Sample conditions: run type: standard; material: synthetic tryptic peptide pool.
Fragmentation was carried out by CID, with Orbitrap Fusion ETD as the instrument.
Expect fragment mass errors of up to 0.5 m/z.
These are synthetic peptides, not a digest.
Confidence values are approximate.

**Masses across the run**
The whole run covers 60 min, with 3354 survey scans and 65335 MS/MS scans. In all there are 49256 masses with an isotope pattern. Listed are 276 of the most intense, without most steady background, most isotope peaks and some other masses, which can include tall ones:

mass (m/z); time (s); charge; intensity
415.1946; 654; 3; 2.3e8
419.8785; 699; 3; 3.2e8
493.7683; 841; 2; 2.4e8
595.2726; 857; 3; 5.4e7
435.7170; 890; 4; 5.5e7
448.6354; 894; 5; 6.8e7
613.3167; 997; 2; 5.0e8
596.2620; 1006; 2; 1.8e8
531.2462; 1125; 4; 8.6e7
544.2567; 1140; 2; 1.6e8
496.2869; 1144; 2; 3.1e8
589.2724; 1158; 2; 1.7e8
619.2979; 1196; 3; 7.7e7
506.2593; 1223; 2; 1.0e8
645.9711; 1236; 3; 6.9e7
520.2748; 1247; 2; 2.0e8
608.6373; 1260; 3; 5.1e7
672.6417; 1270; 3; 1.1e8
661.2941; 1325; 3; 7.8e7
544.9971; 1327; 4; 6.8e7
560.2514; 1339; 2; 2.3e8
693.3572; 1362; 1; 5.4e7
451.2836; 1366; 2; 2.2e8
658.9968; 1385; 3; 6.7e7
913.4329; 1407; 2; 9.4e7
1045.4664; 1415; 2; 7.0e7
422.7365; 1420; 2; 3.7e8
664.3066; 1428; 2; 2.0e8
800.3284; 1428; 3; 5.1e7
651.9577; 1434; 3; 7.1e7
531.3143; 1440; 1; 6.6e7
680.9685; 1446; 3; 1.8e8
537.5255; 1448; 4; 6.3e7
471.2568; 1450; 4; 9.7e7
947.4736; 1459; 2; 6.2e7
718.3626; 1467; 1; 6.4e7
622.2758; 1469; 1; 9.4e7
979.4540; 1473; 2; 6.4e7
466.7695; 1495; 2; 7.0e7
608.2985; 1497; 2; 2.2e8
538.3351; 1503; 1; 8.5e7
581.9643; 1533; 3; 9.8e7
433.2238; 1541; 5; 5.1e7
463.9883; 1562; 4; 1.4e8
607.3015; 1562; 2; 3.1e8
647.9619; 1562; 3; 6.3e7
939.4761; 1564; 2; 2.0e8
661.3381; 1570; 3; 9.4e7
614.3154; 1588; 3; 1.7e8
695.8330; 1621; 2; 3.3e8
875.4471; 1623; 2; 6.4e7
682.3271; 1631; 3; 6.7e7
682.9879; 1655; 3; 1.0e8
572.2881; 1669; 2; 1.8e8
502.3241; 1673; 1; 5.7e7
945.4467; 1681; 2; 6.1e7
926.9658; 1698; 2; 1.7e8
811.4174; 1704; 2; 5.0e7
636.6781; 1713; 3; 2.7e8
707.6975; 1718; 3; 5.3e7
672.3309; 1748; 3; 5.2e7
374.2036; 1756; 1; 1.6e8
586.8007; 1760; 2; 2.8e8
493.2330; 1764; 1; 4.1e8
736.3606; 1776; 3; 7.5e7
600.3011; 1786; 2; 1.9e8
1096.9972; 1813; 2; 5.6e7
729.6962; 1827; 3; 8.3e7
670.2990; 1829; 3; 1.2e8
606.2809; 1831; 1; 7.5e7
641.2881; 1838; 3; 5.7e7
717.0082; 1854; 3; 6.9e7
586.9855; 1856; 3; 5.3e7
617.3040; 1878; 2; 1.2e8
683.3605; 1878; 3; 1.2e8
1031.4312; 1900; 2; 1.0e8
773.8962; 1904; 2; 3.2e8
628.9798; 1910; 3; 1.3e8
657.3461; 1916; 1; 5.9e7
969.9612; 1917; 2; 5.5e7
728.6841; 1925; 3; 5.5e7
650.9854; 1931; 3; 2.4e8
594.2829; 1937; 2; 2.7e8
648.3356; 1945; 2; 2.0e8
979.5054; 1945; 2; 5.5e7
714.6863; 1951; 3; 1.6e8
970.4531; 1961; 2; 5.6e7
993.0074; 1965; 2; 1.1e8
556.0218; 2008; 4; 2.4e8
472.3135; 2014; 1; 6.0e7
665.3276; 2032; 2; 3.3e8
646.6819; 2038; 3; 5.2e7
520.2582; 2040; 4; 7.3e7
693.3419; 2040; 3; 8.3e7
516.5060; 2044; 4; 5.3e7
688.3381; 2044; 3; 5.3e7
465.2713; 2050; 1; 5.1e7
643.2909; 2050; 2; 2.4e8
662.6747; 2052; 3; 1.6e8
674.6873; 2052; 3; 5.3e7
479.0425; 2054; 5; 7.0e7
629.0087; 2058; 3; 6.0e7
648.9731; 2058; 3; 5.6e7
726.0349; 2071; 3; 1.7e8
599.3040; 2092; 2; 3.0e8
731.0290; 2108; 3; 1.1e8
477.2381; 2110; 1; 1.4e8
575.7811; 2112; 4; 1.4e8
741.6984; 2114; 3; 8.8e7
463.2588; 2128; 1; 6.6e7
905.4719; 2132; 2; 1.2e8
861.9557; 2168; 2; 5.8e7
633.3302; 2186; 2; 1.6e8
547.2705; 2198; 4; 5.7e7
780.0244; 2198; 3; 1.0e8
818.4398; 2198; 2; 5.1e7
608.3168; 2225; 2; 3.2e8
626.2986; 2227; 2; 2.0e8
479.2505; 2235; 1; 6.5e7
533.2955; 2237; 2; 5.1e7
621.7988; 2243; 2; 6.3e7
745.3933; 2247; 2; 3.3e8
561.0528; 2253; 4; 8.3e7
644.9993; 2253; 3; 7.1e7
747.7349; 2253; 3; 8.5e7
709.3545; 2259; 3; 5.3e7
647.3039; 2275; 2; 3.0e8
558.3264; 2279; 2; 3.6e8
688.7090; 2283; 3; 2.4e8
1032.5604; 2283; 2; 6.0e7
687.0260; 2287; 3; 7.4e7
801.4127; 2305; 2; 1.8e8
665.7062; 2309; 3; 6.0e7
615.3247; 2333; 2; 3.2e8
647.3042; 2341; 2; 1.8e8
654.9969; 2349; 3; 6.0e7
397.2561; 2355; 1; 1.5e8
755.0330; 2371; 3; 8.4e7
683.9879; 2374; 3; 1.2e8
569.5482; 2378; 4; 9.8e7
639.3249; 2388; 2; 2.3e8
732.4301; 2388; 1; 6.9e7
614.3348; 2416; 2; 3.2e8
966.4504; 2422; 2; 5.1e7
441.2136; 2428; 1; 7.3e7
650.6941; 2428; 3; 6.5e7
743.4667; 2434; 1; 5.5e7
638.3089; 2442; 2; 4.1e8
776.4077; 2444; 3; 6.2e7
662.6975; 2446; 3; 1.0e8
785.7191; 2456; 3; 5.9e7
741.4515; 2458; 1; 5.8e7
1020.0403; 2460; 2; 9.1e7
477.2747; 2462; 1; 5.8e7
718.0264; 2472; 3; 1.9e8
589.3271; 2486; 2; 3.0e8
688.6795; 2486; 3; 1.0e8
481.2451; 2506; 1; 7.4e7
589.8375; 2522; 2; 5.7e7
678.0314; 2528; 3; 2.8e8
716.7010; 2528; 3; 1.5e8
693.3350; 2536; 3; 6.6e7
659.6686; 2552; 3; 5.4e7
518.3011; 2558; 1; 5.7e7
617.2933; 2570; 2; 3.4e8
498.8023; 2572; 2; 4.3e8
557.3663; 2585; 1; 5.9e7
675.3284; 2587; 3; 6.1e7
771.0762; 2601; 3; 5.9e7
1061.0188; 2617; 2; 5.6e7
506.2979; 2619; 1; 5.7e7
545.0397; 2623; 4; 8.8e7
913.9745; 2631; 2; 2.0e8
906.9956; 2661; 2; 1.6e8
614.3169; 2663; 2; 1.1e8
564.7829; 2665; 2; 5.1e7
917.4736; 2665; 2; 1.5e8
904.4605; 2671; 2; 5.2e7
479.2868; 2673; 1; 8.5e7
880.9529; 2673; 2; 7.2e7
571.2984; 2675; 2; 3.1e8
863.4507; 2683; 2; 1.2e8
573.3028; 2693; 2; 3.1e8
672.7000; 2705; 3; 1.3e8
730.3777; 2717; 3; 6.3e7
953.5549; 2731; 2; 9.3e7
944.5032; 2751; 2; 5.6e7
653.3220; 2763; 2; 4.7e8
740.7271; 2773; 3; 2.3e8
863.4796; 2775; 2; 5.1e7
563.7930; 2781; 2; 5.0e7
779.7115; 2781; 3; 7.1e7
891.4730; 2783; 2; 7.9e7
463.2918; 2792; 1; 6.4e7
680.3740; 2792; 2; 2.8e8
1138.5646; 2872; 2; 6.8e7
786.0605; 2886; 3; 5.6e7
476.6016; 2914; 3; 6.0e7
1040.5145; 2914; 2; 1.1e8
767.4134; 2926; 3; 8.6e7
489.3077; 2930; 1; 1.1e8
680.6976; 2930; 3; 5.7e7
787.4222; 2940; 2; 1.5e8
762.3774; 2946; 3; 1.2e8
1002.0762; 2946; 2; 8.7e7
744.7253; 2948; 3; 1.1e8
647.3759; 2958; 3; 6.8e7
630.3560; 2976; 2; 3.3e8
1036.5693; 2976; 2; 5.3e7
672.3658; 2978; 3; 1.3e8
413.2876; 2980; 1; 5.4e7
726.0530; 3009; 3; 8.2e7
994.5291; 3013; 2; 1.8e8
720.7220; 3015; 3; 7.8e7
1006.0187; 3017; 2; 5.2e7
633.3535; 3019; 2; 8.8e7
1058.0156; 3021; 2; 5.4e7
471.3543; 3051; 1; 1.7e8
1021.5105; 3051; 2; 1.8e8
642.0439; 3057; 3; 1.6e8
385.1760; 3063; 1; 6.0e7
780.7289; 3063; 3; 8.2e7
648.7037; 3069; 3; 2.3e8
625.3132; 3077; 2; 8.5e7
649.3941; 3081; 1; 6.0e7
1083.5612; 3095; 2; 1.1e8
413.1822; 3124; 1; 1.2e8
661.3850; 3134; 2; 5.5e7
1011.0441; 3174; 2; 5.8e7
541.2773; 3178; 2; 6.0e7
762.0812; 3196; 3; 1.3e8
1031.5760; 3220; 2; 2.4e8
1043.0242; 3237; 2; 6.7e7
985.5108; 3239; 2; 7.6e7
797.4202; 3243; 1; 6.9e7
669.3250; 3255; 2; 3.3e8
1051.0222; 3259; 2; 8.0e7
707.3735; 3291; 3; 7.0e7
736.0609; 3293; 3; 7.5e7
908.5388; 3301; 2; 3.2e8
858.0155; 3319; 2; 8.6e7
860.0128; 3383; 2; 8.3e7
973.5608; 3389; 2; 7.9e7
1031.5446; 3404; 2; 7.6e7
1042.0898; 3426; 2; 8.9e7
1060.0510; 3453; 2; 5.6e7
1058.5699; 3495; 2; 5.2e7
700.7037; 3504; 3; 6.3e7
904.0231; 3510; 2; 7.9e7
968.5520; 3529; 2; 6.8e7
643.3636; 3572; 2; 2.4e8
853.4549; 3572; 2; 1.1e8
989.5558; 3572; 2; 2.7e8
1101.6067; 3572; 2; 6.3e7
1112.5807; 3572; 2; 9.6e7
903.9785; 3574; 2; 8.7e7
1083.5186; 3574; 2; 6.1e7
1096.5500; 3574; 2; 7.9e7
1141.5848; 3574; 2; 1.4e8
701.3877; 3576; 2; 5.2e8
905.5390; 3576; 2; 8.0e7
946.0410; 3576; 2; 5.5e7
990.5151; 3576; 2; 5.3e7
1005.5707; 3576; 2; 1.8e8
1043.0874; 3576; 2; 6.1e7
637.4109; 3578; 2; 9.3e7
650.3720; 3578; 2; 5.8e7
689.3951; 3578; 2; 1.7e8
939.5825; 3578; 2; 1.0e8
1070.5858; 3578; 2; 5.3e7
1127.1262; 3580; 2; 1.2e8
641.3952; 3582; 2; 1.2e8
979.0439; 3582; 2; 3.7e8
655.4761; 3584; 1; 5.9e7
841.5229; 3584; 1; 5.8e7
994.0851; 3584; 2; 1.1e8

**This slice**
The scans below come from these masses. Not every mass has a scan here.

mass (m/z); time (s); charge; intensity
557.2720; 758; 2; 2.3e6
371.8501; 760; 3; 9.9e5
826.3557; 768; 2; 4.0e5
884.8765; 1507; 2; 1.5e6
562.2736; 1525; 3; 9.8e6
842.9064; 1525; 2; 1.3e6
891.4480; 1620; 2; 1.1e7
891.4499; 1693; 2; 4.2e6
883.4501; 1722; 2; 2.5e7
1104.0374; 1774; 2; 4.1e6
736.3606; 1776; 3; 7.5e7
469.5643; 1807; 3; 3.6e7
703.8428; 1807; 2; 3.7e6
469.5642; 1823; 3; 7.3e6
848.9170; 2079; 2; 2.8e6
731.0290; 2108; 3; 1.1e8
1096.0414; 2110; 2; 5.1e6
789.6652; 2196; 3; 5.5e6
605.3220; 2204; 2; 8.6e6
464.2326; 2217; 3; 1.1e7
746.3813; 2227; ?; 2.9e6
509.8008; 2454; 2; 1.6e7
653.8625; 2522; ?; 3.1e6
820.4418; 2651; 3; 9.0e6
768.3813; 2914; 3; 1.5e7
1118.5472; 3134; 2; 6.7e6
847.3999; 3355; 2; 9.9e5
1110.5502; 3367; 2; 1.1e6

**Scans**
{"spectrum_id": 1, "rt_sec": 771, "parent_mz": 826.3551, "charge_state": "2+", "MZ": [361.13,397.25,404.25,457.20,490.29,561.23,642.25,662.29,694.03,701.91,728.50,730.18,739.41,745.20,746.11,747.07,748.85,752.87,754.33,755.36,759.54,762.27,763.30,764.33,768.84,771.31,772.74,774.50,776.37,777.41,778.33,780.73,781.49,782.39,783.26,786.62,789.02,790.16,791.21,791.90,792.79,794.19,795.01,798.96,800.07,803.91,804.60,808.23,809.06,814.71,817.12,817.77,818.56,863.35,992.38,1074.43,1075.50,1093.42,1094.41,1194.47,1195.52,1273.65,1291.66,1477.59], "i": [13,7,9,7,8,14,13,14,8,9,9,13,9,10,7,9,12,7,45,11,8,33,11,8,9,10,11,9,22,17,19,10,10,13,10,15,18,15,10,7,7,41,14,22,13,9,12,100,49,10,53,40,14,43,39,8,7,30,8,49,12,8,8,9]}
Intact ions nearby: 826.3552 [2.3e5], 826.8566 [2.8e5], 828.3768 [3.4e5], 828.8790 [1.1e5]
Best hit: SGPSETTESNTAEGER - 0.99
Labelled peaks:
361.13: y3
490.29: y4
561.23: y5
662.29: y6
776.37: y7
863.35: y8
992.38: y9
1093.42: y10
1194.47: y11
754.33: y14^2+
1291.66: b13
1477.59: b15
642.25: b7-H2O
771.31: b8-H2O
1074.43: b11-NH3
1273.65: b13-H2O
817.12: p-H2O^2+
1094.41: y10 M+1
1195.52: y11 M+1

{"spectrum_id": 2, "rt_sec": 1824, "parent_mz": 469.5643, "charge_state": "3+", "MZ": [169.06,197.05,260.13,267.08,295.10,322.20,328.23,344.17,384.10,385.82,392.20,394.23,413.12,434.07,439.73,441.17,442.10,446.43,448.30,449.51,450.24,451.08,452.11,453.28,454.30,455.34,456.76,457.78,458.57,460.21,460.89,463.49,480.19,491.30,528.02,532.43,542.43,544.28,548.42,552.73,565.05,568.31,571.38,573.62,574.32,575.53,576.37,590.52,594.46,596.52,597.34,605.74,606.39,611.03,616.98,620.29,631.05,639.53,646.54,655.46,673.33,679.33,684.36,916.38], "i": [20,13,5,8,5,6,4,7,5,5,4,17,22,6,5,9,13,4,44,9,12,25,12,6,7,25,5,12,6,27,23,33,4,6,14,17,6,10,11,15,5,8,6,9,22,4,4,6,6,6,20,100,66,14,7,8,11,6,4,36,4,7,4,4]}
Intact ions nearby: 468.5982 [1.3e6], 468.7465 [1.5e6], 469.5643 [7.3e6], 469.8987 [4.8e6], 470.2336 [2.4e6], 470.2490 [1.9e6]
Best hit: PVFFENEM(ox)HLK - 0.98
Labelled peaks:
260.13: y2
544.28: y4
673.33: y5
394.23: y6^2+
916.38: y7
532.43: y8^2+
605.74: y9^2+
655.46: y10^2+
197.05: b2
344.17: b3
491.30: b4
620.29: b5
574.32: b9^2+
631.05: b10^2+
169.06: a2
463.49: p-H2O^3+

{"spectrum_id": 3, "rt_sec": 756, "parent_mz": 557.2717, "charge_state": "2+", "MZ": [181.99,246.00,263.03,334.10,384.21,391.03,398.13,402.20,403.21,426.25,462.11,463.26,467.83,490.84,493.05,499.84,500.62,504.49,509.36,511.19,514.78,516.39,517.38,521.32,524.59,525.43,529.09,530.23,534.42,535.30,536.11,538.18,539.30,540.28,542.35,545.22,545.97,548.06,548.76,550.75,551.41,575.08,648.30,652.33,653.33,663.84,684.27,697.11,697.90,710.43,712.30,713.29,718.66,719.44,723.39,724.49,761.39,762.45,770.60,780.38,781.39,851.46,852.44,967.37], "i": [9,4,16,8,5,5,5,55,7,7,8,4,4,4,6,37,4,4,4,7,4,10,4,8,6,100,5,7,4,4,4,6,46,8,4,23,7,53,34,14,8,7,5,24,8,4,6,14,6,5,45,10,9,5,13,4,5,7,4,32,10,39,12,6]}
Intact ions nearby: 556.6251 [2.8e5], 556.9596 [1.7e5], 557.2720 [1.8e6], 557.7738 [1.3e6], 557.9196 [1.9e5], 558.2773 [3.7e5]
Best hit: DM(ox)AGALHPSAK - 0.99
Labelled peaks:
402.20: y4
539.30: y5
652.33: y6
723.39: y7
780.38: y8
851.46: y9
426.25: y9^2+
499.84: y10^2+
263.03: b2
334.10: b3
391.03: b4
462.11: b5
712.30: b7
967.37: b10
384.21: y4-H2O
521.32: y5-H2O
762.45: y8-H2O
684.27: a7
548.06: p-H2O^2+
403.21: y4 M+1
540.28: y5 M+1
653.33: y6 M+1
713.29: b7 M+1
724.49: y7 M+1
781.39: y8 M+1
852.44: y9 M+1

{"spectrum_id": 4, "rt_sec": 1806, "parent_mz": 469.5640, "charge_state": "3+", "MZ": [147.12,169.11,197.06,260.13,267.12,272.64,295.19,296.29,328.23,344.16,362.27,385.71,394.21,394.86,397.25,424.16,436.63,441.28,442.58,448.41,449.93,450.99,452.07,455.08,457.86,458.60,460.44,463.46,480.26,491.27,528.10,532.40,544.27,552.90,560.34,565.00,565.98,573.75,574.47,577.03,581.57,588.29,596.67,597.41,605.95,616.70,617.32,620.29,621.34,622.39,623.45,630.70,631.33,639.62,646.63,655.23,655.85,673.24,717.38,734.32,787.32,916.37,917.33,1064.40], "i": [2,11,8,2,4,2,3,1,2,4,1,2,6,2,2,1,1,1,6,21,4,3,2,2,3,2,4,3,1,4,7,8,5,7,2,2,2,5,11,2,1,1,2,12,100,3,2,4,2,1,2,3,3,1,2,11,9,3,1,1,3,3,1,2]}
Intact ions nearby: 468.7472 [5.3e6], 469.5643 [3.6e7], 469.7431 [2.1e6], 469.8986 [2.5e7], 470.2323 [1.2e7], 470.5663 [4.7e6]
Same precursor as scan 2 and at about the same time. The peaks in common include scan 2's y2, y4, y5, y6^2+, y7, y8^2+, y9^2+ and y10^2+.
Best hit: PVFFENEM(ox)HLK - 0.99
Labelled peaks:
260.13: y2
544.27: y4
673.24: y5
787.32: y6
394.21: y6^2+
916.37: y7
458.60: y7^2+
532.40: y8^2+
605.95: y9^2+
655.23: y10^2+
197.06: b2
344.16: b3
491.27: b4
620.29: b5
734.32: b6
574.47: b9^2+
630.70: b10^2+
328.23: y5-H2O^2+
597.41: y9-NH3^2+
169.11: a2
621.34: b5 M+1
917.33: y7 M+1

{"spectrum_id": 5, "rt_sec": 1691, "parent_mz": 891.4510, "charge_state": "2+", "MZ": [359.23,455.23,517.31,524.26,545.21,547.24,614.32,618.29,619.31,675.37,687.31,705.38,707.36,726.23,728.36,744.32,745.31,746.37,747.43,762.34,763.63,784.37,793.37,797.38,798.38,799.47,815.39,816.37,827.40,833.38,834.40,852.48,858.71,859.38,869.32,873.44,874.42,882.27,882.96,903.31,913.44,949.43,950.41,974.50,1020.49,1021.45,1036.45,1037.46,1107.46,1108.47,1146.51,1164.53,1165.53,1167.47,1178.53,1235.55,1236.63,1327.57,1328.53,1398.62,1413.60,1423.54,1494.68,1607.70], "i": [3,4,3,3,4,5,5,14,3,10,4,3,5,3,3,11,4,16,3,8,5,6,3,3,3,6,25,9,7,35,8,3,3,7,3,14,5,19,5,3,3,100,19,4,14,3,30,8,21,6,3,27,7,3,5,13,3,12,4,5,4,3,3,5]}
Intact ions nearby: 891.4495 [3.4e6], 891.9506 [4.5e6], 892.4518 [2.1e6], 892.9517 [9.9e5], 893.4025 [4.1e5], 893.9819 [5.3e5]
Best hit: LQAAYGASAPSM(ox)TSAALR - 0.99
Labelled peaks:
359.23: y3
517.31: y5
618.29: y6
852.48: y8
949.43: y9
1020.49: y10
1107.46: y11
1178.53: y12
1235.55: y13
1398.62: y14
547.24: b5
675.37: b7
762.34: b8
833.38: b9
1164.53: b12
1423.54: b15
1494.68: b16
1607.70: b17
744.32: b8-H2O
815.39: b9-H2O
913.44: b10-NH3
1146.51: b12-H2O
882.27: p-H2O^2+
619.31: y6 M+1
950.41: y9 M+1
1021.45: y10 M+1
1108.47: y11 M+1
1165.53: b12 M+1
1236.63: y13 M+1

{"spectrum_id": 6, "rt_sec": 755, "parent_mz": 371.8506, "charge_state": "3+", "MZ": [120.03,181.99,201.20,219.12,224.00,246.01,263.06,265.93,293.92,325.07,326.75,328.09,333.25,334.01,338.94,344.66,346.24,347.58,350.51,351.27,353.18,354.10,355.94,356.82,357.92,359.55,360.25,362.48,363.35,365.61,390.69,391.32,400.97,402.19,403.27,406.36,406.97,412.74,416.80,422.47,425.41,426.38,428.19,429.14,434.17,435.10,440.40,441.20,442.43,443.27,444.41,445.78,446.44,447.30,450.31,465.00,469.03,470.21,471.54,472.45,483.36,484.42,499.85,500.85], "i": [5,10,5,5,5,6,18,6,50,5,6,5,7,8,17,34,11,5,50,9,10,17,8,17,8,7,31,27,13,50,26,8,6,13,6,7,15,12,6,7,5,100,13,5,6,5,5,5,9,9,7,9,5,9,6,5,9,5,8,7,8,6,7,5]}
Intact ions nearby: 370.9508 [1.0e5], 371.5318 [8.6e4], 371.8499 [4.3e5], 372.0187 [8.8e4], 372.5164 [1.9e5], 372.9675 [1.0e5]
Same neutral mass as scan 3, in a different charge state and at about the same time. Recurring here: that scan's b2, b3, y4 and y9^2+.
Best hit: DM(ox)AGALHPSAK - 0.99
Labelled peaks:
402.19: y4
362.48: y7^2+
390.69: y8^2+
426.38: y9^2+
263.06: b2
334.01: b3
356.82: b7^2+

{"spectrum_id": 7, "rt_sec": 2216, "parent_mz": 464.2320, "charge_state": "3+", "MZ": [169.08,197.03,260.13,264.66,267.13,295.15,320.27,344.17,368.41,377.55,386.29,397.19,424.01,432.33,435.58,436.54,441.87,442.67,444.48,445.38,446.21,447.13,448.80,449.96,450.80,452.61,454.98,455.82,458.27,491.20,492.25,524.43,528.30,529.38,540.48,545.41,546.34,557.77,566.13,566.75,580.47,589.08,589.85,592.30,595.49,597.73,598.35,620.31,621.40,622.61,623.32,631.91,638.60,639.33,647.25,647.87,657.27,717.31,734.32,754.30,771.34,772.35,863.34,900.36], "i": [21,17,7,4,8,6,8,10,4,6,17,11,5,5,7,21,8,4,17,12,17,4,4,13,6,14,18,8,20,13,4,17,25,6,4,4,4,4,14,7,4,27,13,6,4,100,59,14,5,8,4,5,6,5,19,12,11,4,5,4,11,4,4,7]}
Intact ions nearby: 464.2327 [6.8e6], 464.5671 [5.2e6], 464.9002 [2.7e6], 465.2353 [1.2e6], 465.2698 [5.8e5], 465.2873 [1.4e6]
Relative to scan 4, the neutral mass is about 16.00 Da lighter. Shared peaks include scan 4's b2, b3, b4, b5, b6 and y2. Shifted by that mass, divided by the ion's charge: that scan's b9^2+ to 566.13, b10^2+ to 622.61, y4 to 528.30, y5 to 657.27, y6 to 771.34.
Best hit: PVFFENEMHLK - 0.99
Labelled peaks:
260.13: y2
397.19: y3
528.30: y4
657.27: y5
771.34: y6
386.29: y6^2+
900.36: y7
524.43: y8^2+
597.73: y9^2+
647.25: y10^2+
197.03: b2
344.17: b3
491.20: b4
620.31: b5
734.32: b6
863.34: b7
566.13: b9^2+
622.61: b10^2+
754.30: y6-NH3
717.31: b6-NH3
169.08: a2
458.27: p-H2O^3+
492.25: b4 M+1
529.38: y4 M+1
621.40: b5 M+1
772.35: y6 M+1

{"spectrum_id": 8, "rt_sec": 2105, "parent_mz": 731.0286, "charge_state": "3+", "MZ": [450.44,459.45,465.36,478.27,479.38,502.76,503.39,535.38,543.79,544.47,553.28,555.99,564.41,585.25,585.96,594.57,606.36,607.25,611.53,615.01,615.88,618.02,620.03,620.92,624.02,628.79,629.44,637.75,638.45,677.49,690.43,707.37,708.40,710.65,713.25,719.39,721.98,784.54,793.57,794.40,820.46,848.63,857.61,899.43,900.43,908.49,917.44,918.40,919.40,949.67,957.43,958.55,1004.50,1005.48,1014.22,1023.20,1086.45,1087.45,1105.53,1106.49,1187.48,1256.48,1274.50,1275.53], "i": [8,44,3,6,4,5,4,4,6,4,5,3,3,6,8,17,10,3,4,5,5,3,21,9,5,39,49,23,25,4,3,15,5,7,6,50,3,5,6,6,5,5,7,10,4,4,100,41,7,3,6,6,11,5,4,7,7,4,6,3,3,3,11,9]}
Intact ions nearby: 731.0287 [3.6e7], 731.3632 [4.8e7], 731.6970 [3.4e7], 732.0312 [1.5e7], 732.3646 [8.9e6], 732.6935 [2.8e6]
Best hit: ANLHMNLYETSPLTQTTEK - 0.99
Labelled peaks:
478.27: y4
606.36: y5
707.37: y6
820.46: y7
917.44: y8
459.45: y8^2+
1004.50: y9
502.76: y9^2+
1105.53: y10
553.28: y10^2+
957.43: b8
1086.45: b9
543.79: b9^2+
1187.48: b10
594.57: b10^2+
1274.50: b11
637.75: b11^2+
958.55: b17^2+
628.79: b11-H2O^2+
607.25: y5 M+1
708.40: y6 M+1
918.40: y8 M+1
1005.48: y9 M+1
1087.45: b9 M+1
1106.49: y10 M+1
1275.53: b11 M+1

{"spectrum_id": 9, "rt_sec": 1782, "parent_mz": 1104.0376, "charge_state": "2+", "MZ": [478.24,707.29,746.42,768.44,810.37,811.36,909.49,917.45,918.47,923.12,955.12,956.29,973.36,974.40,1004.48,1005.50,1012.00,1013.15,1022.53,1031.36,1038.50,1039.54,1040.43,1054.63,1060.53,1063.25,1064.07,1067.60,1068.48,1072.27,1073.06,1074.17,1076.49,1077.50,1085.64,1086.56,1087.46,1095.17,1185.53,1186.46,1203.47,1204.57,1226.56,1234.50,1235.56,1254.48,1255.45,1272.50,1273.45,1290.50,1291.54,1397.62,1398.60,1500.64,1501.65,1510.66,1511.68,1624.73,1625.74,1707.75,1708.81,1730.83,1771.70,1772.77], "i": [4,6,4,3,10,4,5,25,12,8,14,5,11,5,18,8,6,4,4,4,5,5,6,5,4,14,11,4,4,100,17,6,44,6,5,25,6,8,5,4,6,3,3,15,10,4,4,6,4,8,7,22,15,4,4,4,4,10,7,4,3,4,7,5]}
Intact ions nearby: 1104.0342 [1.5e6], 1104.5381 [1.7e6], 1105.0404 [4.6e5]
Against scan 8, the neutral mass is about 16.00 Da heavier. Shared peaks include scan 8's y4, y6, y8 and y9. Shifted by that mass: that scan's b8 to 973.36, b10 to 1203.47, b11 to 1290.50.
Best hit: ANLHM(ox)NLYETSPLTQTTEK - 0.99
Labelled peaks:
478.24: y4
707.29: y6
917.45: y8
1004.48: y9
1234.50: y11
1397.62: y12
1510.66: y13
1624.73: y14
1771.70: y15
955.12: y16^2+
1068.48: y18^2+
810.37: b7
973.36: b8
1203.47: b10
1290.50: b11
1500.64: b13
1185.53: b10-H2O
1272.50: b11-H2O
1095.17: p-H2O^2+
811.36: b7 M+1
918.47: y8 M+1
974.40: b8 M+1
1005.50: y9 M+1
1204.57: b10 M+1
1235.56: y11 M+1
1291.54: b11 M+1
1398.60: y12 M+1
1501.65: b13 M+1
1511.68: y13 M+1
1625.74: y14 M+1
1772.77: y15 M+1

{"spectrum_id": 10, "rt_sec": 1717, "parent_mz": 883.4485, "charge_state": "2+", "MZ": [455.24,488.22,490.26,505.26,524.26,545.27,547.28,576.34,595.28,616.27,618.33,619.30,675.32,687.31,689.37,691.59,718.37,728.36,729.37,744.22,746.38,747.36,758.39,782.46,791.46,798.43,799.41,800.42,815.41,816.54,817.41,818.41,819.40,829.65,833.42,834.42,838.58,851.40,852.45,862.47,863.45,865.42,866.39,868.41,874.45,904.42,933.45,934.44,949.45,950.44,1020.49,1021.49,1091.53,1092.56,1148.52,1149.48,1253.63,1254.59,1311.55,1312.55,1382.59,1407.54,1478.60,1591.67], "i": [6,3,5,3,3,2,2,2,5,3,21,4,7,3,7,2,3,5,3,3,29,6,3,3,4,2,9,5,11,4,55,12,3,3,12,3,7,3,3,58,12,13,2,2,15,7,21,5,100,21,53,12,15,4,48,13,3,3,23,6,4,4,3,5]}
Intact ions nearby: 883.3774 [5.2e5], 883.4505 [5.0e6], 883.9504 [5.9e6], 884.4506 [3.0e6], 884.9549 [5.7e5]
Best hit: LQAAYGAASPSMTSAALR - 0.60; LQAAYGASAPSMTSAALR - 0.15
Labelled peaks (top candidate):
618.33: y6
933.45: y9
1020.49: y10
1091.53: y11
1382.59: y14
547.28: b5
675.32: b7
746.38: b8
833.42: b9
1148.52: b12
1407.54: b15
1478.60: b16
1591.67: b17
728.36: b8-H2O
815.41: b9-H2O
576.34: a6
718.37: a8
874.45: p-H2O^2+
619.30: y6 M+1
747.36: b8 M+1
816.54: b9-H2O M+1
834.42: b9 M+1
934.44: y9 M+1
1021.49: y10 M+1
1092.56: y11 M+1
1149.48: b12 M+1

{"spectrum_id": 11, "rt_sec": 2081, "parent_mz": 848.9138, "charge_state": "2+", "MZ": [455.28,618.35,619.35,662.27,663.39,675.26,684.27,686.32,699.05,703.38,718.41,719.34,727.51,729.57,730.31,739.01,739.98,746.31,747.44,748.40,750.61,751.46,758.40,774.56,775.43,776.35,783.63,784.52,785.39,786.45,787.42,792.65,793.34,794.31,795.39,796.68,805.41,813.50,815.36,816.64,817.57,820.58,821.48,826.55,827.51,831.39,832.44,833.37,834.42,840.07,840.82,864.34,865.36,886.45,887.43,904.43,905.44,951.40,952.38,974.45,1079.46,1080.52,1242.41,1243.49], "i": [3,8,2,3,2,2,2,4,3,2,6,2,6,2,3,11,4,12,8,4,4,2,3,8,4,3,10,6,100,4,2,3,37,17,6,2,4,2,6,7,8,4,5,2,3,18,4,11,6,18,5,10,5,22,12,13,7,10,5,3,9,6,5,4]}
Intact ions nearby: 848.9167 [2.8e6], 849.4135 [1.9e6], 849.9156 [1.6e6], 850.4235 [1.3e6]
Best hit: ALQAAYGASAPSM(ox)TSAAL - 0.90
Labelled peaks:
793.34: y8
864.34: y9
951.40: y10
1079.46: y12
455.28: b5
618.35: b6
675.26: b7
746.31: b8
833.37: b9
904.43: b10
815.36: b9-H2O
886.45: b10-H2O
718.41: a8
805.41: a9
840.07: p-H2O^2+
619.35: b6 M+1
794.31: y8 M+1
834.42: b9 M+1
865.36: y9 M+1
905.44: b10 M+1
952.38: y10 M+1
1080.52: y12 M+1

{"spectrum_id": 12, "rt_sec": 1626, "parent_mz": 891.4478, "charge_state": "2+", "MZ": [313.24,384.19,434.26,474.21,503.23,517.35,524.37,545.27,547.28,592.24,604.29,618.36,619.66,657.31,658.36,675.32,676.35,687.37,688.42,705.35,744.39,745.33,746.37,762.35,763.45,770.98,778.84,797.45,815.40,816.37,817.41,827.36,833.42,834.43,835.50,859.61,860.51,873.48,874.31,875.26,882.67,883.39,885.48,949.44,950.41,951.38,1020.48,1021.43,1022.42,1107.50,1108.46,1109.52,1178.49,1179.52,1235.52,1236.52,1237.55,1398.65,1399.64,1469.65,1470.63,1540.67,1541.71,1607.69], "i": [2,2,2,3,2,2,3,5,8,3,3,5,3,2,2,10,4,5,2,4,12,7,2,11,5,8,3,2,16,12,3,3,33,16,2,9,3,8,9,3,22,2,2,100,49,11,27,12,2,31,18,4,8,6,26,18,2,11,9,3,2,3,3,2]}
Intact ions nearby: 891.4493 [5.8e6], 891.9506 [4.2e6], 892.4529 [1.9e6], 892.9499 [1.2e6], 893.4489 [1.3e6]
The same precursor as scan 5. Shared peaks include that scan's y5, y6, y9, y10, y11, y12, y13 and y14.
Best hit: LQAAYGASAPSM(ox)TSAALR - 0.98
Labelled peaks:
517.35: y5
618.36: y6
949.44: y9
1020.48: y10
1107.50: y11
1178.49: y12
1235.52: y13
1398.65: y14
1469.65: y15
1540.67: y16
770.98: y16^2+
313.24: b3
384.19: b4
547.28: b5
604.29: b6
675.32: b7
762.35: b8
833.42: b9
1607.69: b17
545.27: y11-H2O^2+
657.31: b7-H2O
744.39: b8-H2O
815.40: b9-H2O
882.67: p-H2O^2+
676.35: b7 M+1
763.45: b8 M+1
950.41: y9 M+1
1021.43: y10 M+1
1108.46: y11 M+1
1179.52: y12 M+1
1236.52: y13 M+1
1399.64: y14 M+1
1470.63: y15 M+1
1541.71: y16 M+1

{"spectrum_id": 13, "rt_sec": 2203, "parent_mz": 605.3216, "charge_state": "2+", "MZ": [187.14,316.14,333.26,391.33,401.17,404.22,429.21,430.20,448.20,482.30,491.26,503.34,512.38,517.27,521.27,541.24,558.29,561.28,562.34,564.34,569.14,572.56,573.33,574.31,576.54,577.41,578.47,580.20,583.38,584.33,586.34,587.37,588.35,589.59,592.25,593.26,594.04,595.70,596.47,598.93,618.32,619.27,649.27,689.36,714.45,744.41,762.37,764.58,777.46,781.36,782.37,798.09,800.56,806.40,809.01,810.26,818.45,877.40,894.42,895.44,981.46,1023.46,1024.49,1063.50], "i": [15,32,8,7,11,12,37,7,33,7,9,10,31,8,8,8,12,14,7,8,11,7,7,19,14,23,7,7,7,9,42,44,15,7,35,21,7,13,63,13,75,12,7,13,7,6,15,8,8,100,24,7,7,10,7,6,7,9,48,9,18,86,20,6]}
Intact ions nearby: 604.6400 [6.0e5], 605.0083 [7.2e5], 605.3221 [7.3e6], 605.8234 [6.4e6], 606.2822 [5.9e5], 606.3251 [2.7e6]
Best hit: SVEIYGLDSVK - 0.99
Labelled peaks:
333.26: y3
448.20: y4
561.28: y5
618.32: y6
781.36: y7
391.33: y7^2+
894.42: y8
1023.46: y9
512.38: y9^2+
187.14: b2
316.14: b3
429.21: b4
592.25: b5
649.27: b6
762.37: b7
877.40: b8
1063.50: b10
503.34: y9-H2O^2+
574.31: b5-H2O
744.41: b7-H2O
401.17: a4
564.34: a5
596.47: p-H2O^2+
619.27: y6 M+1
782.37: y7 M+1
895.44: y8 M+1
1024.49: y9 M+1

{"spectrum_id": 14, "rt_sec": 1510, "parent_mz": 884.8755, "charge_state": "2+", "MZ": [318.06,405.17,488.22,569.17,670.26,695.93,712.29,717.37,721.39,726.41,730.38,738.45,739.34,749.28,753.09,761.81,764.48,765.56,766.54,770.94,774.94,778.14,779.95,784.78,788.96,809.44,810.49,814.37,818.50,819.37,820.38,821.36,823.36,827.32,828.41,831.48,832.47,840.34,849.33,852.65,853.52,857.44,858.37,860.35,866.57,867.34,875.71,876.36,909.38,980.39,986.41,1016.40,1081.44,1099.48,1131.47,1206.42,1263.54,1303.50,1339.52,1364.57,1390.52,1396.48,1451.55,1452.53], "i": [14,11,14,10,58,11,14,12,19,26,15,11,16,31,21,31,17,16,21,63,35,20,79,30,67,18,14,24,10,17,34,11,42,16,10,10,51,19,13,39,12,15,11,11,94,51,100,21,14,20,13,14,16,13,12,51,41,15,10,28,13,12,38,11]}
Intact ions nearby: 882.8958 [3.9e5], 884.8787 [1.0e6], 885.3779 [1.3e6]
Best hit: MWSTGPEARDGDSSVSS - 0.99
Labelled peaks:
753.09: y8
909.38: y9
980.39: y10
1206.42: y12
1263.54: y13
1364.57: y14
1451.55: y15
726.41: y15^2+
819.37: y16^2+
318.06: b2
405.17: b3
860.35: b8
1016.40: b9
1131.47: b10
1303.50: b12
1390.52: b13
695.93: b13^2+
739.34: b14^2+
832.47: b16^2+
488.22: b4-H2O
788.96: b15^2+ or b7
875.71: p-H2O^2+
1452.53: y15 M+1

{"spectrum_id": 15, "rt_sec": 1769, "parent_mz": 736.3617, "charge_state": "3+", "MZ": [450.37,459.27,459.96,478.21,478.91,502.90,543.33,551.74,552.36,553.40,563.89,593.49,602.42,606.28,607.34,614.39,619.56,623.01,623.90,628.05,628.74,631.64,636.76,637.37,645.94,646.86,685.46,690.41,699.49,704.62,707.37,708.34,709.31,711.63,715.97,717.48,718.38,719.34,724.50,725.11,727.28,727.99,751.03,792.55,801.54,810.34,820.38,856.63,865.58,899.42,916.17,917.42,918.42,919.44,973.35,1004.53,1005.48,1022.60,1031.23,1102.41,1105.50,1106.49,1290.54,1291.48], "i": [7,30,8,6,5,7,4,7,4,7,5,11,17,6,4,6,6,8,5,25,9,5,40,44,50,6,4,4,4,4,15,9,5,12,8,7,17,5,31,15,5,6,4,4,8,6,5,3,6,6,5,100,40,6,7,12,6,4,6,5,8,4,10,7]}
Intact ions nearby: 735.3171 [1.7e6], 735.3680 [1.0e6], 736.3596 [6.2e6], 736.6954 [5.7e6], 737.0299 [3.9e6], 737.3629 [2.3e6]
The same neutral mass as scan 9, at another charge and at about the same time. Shared peaks include that scan's b7, b8, b11, y4, y6, y8 and y9.
Best hit: ANLHM(ox)NLYETSPLTQTTEK - 0.99
Labelled peaks:
478.21: y4
606.28: y5
707.37: y6
820.38: y7
917.42: y8
459.27: y8^2+
1004.53: y9
502.90: y9^2+
1105.50: y10
553.40: y10^2+
699.49: y12^2+
810.34: b7
973.35: b8
1102.41: b9
551.74: b9^2+
602.42: b10^2+
1290.54: b11
645.94: b11^2+
801.54: b14^2+
899.42: y8-H2O
593.49: b10-H2O^2+
636.76: b11-H2O^2+
708.34: y6 M+1
918.42: y8 M+1
1005.48: y9 M+1
1106.49: y10 M+1
1291.48: b11 M+1

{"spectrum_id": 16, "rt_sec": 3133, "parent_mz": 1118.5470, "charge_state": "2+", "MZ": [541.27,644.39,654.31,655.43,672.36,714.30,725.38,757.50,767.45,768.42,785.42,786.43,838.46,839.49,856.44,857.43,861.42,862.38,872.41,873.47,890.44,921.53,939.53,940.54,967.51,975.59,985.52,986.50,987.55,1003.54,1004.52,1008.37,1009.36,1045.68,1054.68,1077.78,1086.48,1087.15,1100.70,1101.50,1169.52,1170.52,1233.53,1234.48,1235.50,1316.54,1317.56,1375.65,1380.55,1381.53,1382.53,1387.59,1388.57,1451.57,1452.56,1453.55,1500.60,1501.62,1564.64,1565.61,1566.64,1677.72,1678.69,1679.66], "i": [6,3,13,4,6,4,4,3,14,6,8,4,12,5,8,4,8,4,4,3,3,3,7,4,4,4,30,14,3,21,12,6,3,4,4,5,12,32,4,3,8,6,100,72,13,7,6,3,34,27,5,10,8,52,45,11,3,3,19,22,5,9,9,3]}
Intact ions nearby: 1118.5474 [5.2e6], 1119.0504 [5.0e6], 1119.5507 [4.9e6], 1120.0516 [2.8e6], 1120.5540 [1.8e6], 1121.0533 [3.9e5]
Best hit: MGVGTLLIAM(ox)PQFFM(ox)EQYK - 0.99
Labelled peaks:
714.30: y5
861.42: y6
1008.37: y7
1233.53: y9
1380.55: y10
1451.57: y11
1564.64: y12
1677.72: y13
672.36: b7
785.42: b8
856.44: b9
1003.54: b10
1375.65: b13
541.27: b6-H2O
654.31: b7-H2O
767.45: b8-H2O
838.46: b9-H2O
985.52: b10-H2O
644.39: a7
757.50: a8
655.43: b7-H2O M+1
786.43: b8 M+1
857.43: b9 M+1
862.38: y6 M+1
986.50: b10-H2O M+1
1004.52: b10 M+1
1009.36: y7 M+1
1234.48: y9 M+1
1381.53: y10 M+1
1452.56: y11 M+1
1565.61: y12 M+1
1678.69: y13 M+1

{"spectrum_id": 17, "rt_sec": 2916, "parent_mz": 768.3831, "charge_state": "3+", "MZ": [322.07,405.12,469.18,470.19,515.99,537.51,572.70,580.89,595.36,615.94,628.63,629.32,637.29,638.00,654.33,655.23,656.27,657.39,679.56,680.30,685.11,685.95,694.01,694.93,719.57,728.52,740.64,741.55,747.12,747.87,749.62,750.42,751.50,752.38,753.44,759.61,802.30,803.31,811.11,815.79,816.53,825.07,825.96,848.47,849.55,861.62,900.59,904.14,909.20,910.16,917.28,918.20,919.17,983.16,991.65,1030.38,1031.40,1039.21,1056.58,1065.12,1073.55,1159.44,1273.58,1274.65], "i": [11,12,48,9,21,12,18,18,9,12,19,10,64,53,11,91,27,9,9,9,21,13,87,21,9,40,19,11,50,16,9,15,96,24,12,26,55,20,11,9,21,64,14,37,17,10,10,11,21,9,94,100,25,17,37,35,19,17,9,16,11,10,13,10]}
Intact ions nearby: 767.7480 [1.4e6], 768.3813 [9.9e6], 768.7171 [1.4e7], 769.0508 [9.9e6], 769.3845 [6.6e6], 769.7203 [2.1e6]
Best hit: LLNGLHLSPQAELDFWM(ox)M(ox)R - 0.99
Labelled peaks:
322.07: y2
469.18: y3
655.23: y4
802.30: y5
917.28: y6
1030.38: y7
1159.44: y8
615.94: y9^2+
728.52: y11^2+
1039.21: y17^2+
848.47: b8
1073.55: b10
537.51: b10^2+
572.70: b11^2+
1273.58: b12
637.29: b12^2+
694.01: b13^2+
751.50: b14^2+
825.07: b15^2+
918.20: b16^2+
991.65: b17^2+
1065.12: b18^2+
470.19: y3 M+1
656.27: y4 M+1
803.31: y5 M+1
849.55: b8 M+1
1031.40: y7 M+1
1274.65: b12 M+1

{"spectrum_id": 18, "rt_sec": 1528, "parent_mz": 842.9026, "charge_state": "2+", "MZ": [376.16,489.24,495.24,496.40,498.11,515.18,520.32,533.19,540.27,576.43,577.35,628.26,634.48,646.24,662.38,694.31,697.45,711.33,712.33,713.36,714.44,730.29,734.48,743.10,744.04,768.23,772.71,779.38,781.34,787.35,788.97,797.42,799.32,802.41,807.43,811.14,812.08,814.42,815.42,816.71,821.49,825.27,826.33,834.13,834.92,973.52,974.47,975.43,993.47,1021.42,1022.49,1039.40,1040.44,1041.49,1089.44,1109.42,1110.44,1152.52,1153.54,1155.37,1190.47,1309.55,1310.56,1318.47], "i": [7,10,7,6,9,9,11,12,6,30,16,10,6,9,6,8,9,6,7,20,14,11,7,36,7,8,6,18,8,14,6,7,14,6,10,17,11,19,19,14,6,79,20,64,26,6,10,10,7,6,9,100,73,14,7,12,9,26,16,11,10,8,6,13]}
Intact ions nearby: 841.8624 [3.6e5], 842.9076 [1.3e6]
Best hit: SLGC(cam)DLPQTHSLSNR - 0.90
Labelled peaks:
376.16: y3
489.24: y4
713.36: y6
814.42: y7
1039.40: y9
520.32: y9^2+
1152.52: y10
634.48: y11^2+
743.10: y13^2+
799.32: y14^2+
533.19: b5
646.24: b6
1109.42: b10
1309.55: b12
797.42: y7-NH3
1021.42: y9-H2O
1022.49: y9-NH3
515.18: b5-H2O
628.26: b6-H2O
834.13: p-H2O^2+
1040.44: y9 M+1
1110.44: b10 M+1
1153.54: y10 M+1
1310.56: b12 M+1

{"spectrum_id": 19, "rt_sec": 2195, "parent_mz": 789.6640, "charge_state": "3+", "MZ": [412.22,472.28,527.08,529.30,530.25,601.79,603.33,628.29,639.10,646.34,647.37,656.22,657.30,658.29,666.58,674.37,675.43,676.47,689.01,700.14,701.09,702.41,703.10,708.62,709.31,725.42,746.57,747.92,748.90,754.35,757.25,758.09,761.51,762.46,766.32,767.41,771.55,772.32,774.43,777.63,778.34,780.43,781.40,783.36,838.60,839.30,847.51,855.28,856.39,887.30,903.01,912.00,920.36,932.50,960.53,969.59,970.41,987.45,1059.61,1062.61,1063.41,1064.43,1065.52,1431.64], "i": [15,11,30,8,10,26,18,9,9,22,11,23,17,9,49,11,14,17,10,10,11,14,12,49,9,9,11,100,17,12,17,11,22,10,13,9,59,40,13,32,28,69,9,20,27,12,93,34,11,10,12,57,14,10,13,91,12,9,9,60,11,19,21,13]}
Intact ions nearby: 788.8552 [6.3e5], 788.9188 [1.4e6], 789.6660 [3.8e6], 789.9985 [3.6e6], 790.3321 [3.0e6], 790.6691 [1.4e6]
Best hit: ENWDEQAYEC(cam)VC(cam)HPPFTGK - 0.99
Labelled peaks:
646.34: y6
472.28: y8^2+
601.79: y10^2+
666.58: y11^2+
747.92: y12^2+
847.51: y14^2+
912.00: y15^2+
969.59: y16^2+
1062.61: y17^2+
708.62: y17^3+
674.37: b5
628.29: y6-H2O
766.32: y7-NH3
412.22: b3-H2O
656.22: b5-H2O
855.28: b7-H2O
783.36: y7 or y13^2+
647.37: y6 M+1
856.39: b7-H2O M+1

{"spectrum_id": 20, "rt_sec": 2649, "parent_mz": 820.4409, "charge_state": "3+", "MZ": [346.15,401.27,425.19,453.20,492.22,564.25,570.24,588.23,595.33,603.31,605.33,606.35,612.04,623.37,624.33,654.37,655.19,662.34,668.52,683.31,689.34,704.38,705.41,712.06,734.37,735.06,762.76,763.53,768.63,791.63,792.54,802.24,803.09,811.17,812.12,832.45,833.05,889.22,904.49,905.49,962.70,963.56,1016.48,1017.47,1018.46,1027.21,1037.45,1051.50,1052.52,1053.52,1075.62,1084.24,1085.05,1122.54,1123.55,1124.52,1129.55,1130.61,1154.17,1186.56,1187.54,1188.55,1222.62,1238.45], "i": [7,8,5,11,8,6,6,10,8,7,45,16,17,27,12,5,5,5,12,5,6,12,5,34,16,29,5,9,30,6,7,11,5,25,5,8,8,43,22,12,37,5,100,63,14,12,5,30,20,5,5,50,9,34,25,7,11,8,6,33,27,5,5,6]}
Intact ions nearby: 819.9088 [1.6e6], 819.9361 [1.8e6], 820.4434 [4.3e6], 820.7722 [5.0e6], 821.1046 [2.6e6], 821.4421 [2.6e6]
Best hit: YENEFLQLSLPTQLEKTHIR - 0.99
Labelled peaks:
425.19: y3
654.37: y5
1222.62: y10
612.04: y10^2+
668.52: y11^2+
712.06: y12^2+
768.63: y13^2+
832.45: y14^2+
889.22: y15^2+
962.70: y16^2+
1027.21: y17^2+
1084.24: y18^2+
683.31: b5
1037.45: b8

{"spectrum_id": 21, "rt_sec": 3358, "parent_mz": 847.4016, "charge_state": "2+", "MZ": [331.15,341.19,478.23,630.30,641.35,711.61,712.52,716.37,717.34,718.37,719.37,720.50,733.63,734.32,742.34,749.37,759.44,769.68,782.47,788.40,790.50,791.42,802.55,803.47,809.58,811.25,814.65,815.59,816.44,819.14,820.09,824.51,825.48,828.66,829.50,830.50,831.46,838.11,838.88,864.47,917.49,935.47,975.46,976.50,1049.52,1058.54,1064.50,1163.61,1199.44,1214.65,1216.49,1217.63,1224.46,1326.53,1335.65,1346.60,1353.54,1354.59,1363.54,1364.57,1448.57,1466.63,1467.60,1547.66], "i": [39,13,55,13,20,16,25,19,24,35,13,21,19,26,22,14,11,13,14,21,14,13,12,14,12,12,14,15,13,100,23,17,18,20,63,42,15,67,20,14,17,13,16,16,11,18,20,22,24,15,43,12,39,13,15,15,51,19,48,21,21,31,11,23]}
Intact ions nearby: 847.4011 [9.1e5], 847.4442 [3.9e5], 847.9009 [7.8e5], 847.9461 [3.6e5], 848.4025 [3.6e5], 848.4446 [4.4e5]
Best hit: NLLEC(cam)FEFYFPSK - 0.99
Labelled peaks:
331.15: y3
478.23: y4
641.35: y5
788.40: y6
917.49: y7
1064.50: y8
1224.46: y9
1353.54: y10
1466.63: y11
790.50: y12^2+
341.19: b3
630.30: b5
1216.49: b9
1363.54: b10
1547.66: b12
1448.57: y11-H2O
1199.44: b9-NH3
1346.60: b10-NH3
749.37: a6
838.11: p-H2O^2+
1217.63: b9 M+1
1354.59: y10 M+1
1364.57: b10 M+1
1467.60: y11 M+1

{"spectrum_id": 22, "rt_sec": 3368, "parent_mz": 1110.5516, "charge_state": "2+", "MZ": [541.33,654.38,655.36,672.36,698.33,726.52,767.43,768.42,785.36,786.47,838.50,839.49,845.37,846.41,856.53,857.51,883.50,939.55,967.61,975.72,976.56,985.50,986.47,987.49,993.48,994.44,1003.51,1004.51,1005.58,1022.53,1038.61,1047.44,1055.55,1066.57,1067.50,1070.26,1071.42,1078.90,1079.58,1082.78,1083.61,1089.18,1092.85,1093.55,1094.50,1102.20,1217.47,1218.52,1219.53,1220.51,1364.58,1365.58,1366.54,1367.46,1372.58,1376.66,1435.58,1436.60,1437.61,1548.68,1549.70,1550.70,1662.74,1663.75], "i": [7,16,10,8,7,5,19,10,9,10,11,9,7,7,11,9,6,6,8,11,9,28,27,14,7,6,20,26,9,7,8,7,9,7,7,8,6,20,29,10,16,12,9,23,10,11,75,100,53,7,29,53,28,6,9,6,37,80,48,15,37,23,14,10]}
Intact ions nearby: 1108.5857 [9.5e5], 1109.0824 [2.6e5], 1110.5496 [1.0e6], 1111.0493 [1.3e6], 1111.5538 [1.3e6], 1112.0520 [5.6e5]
Compared with scan 16, the neutral mass is about 15.99 Da lighter. Recurring here: scan 16's b7, b8, b9 and b10. Moved by the same mass: scan 16's y5 to 698.33, y6 to 845.37, y9 to 1217.47, y10 to 1364.58, y11 to 1435.58.
Best hit: MGVGTLLIAM(ox)PQFFMEQYK - 0.90
Labelled peaks:
698.33: y5
845.37: y6
1217.47: y9
1364.58: y10
1435.58: y11
1548.68: y12
672.36: b7
785.36: b8
856.53: b9
1003.51: b10
541.33: b6-H2O
654.38: b7-H2O
767.43: b8-H2O
838.50: b9-H2O
985.50: b10-H2O
768.42: b8-H2O M+1

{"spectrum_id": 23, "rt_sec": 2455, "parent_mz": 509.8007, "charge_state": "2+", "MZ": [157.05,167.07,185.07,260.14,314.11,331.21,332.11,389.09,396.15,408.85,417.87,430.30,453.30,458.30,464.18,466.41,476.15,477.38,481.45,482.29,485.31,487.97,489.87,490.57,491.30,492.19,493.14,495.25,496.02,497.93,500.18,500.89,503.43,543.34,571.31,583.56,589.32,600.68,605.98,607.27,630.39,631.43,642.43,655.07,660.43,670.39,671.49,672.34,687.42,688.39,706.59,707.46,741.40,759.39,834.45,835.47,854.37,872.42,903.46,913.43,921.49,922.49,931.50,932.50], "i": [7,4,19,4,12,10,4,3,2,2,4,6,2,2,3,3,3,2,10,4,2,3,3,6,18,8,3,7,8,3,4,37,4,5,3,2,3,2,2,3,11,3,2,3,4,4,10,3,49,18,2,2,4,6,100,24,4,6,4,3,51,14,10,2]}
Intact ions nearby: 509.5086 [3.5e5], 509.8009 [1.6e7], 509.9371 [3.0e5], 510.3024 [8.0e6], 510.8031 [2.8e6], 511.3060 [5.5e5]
Best hit: PSFGSLVALK - 0.99
Labelled peaks:
260.14: y2
331.21: y3
430.30: y4
543.34: y5
630.39: y6
687.42: y7
834.45: y8
921.49: y9
185.07: b2
389.09: b4
476.15: b5
589.32: b6
759.39: b8
872.42: b9
903.46: y9-H2O
167.07: b2-H2O
314.11: b3-H2O
571.31: b6-H2O
741.40: b8-H2O
854.37: b9-H2O
157.05: a2
500.89: p-H2O^2+
631.43: y6 M+1
835.47: y8 M+1
922.49: y9 M+1

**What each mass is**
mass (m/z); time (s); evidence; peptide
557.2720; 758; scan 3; DM(ox)AGALHPSAK
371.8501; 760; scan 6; DM(ox)AGALHPSAK
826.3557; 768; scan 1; SGPSETTESNTAEGER
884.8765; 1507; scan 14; MWSTGPEARDGDSSVSS
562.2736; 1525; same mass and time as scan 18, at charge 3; SLGC(cam)DLPQTHSLSNR
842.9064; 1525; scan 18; SLGC(cam)DLPQTHSLSNR
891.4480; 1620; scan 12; LQAAYGASAPSM(ox)TSAALR
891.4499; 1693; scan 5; LQAAYGASAPSM(ox)TSAALR
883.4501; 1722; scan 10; LQAAYGAASPSMTSAALR (uncertain)
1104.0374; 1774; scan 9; ANLHM(ox)NLYETSPLTQTTEK
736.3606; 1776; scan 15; ANLHM(ox)NLYETSPLTQTTEK
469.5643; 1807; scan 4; PVFFENEM(ox)HLK
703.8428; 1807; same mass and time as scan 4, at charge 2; PVFFENEM(ox)HLK
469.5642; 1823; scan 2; PVFFENEM(ox)HLK
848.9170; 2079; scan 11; ALQAAYGASAPSM(ox)TSAAL
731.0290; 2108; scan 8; ANLHMNLYETSPLTQTTEK
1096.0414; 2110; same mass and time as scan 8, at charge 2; ANLHMNLYETSPLTQTTEK
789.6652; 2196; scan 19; ENWDEQAYEC(cam)VC(cam)HPPFTGK
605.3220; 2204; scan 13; SVEIYGLDSVK
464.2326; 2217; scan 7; PVFFENEMHLK
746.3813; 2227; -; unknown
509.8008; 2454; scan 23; PSFGSLVALK
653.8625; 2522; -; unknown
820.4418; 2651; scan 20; YENEFLQLSLPTQLEKTHIR
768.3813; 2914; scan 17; LLNGLHLSPQAELDFWM(ox)M(ox)R
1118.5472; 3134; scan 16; MGVGTLLIAM(ox)PQFFM(ox)EQYK
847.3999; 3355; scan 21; NLLEC(cam)FEFYFPSK
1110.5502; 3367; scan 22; MGVGTLLIAM(ox)PQFFMEQYK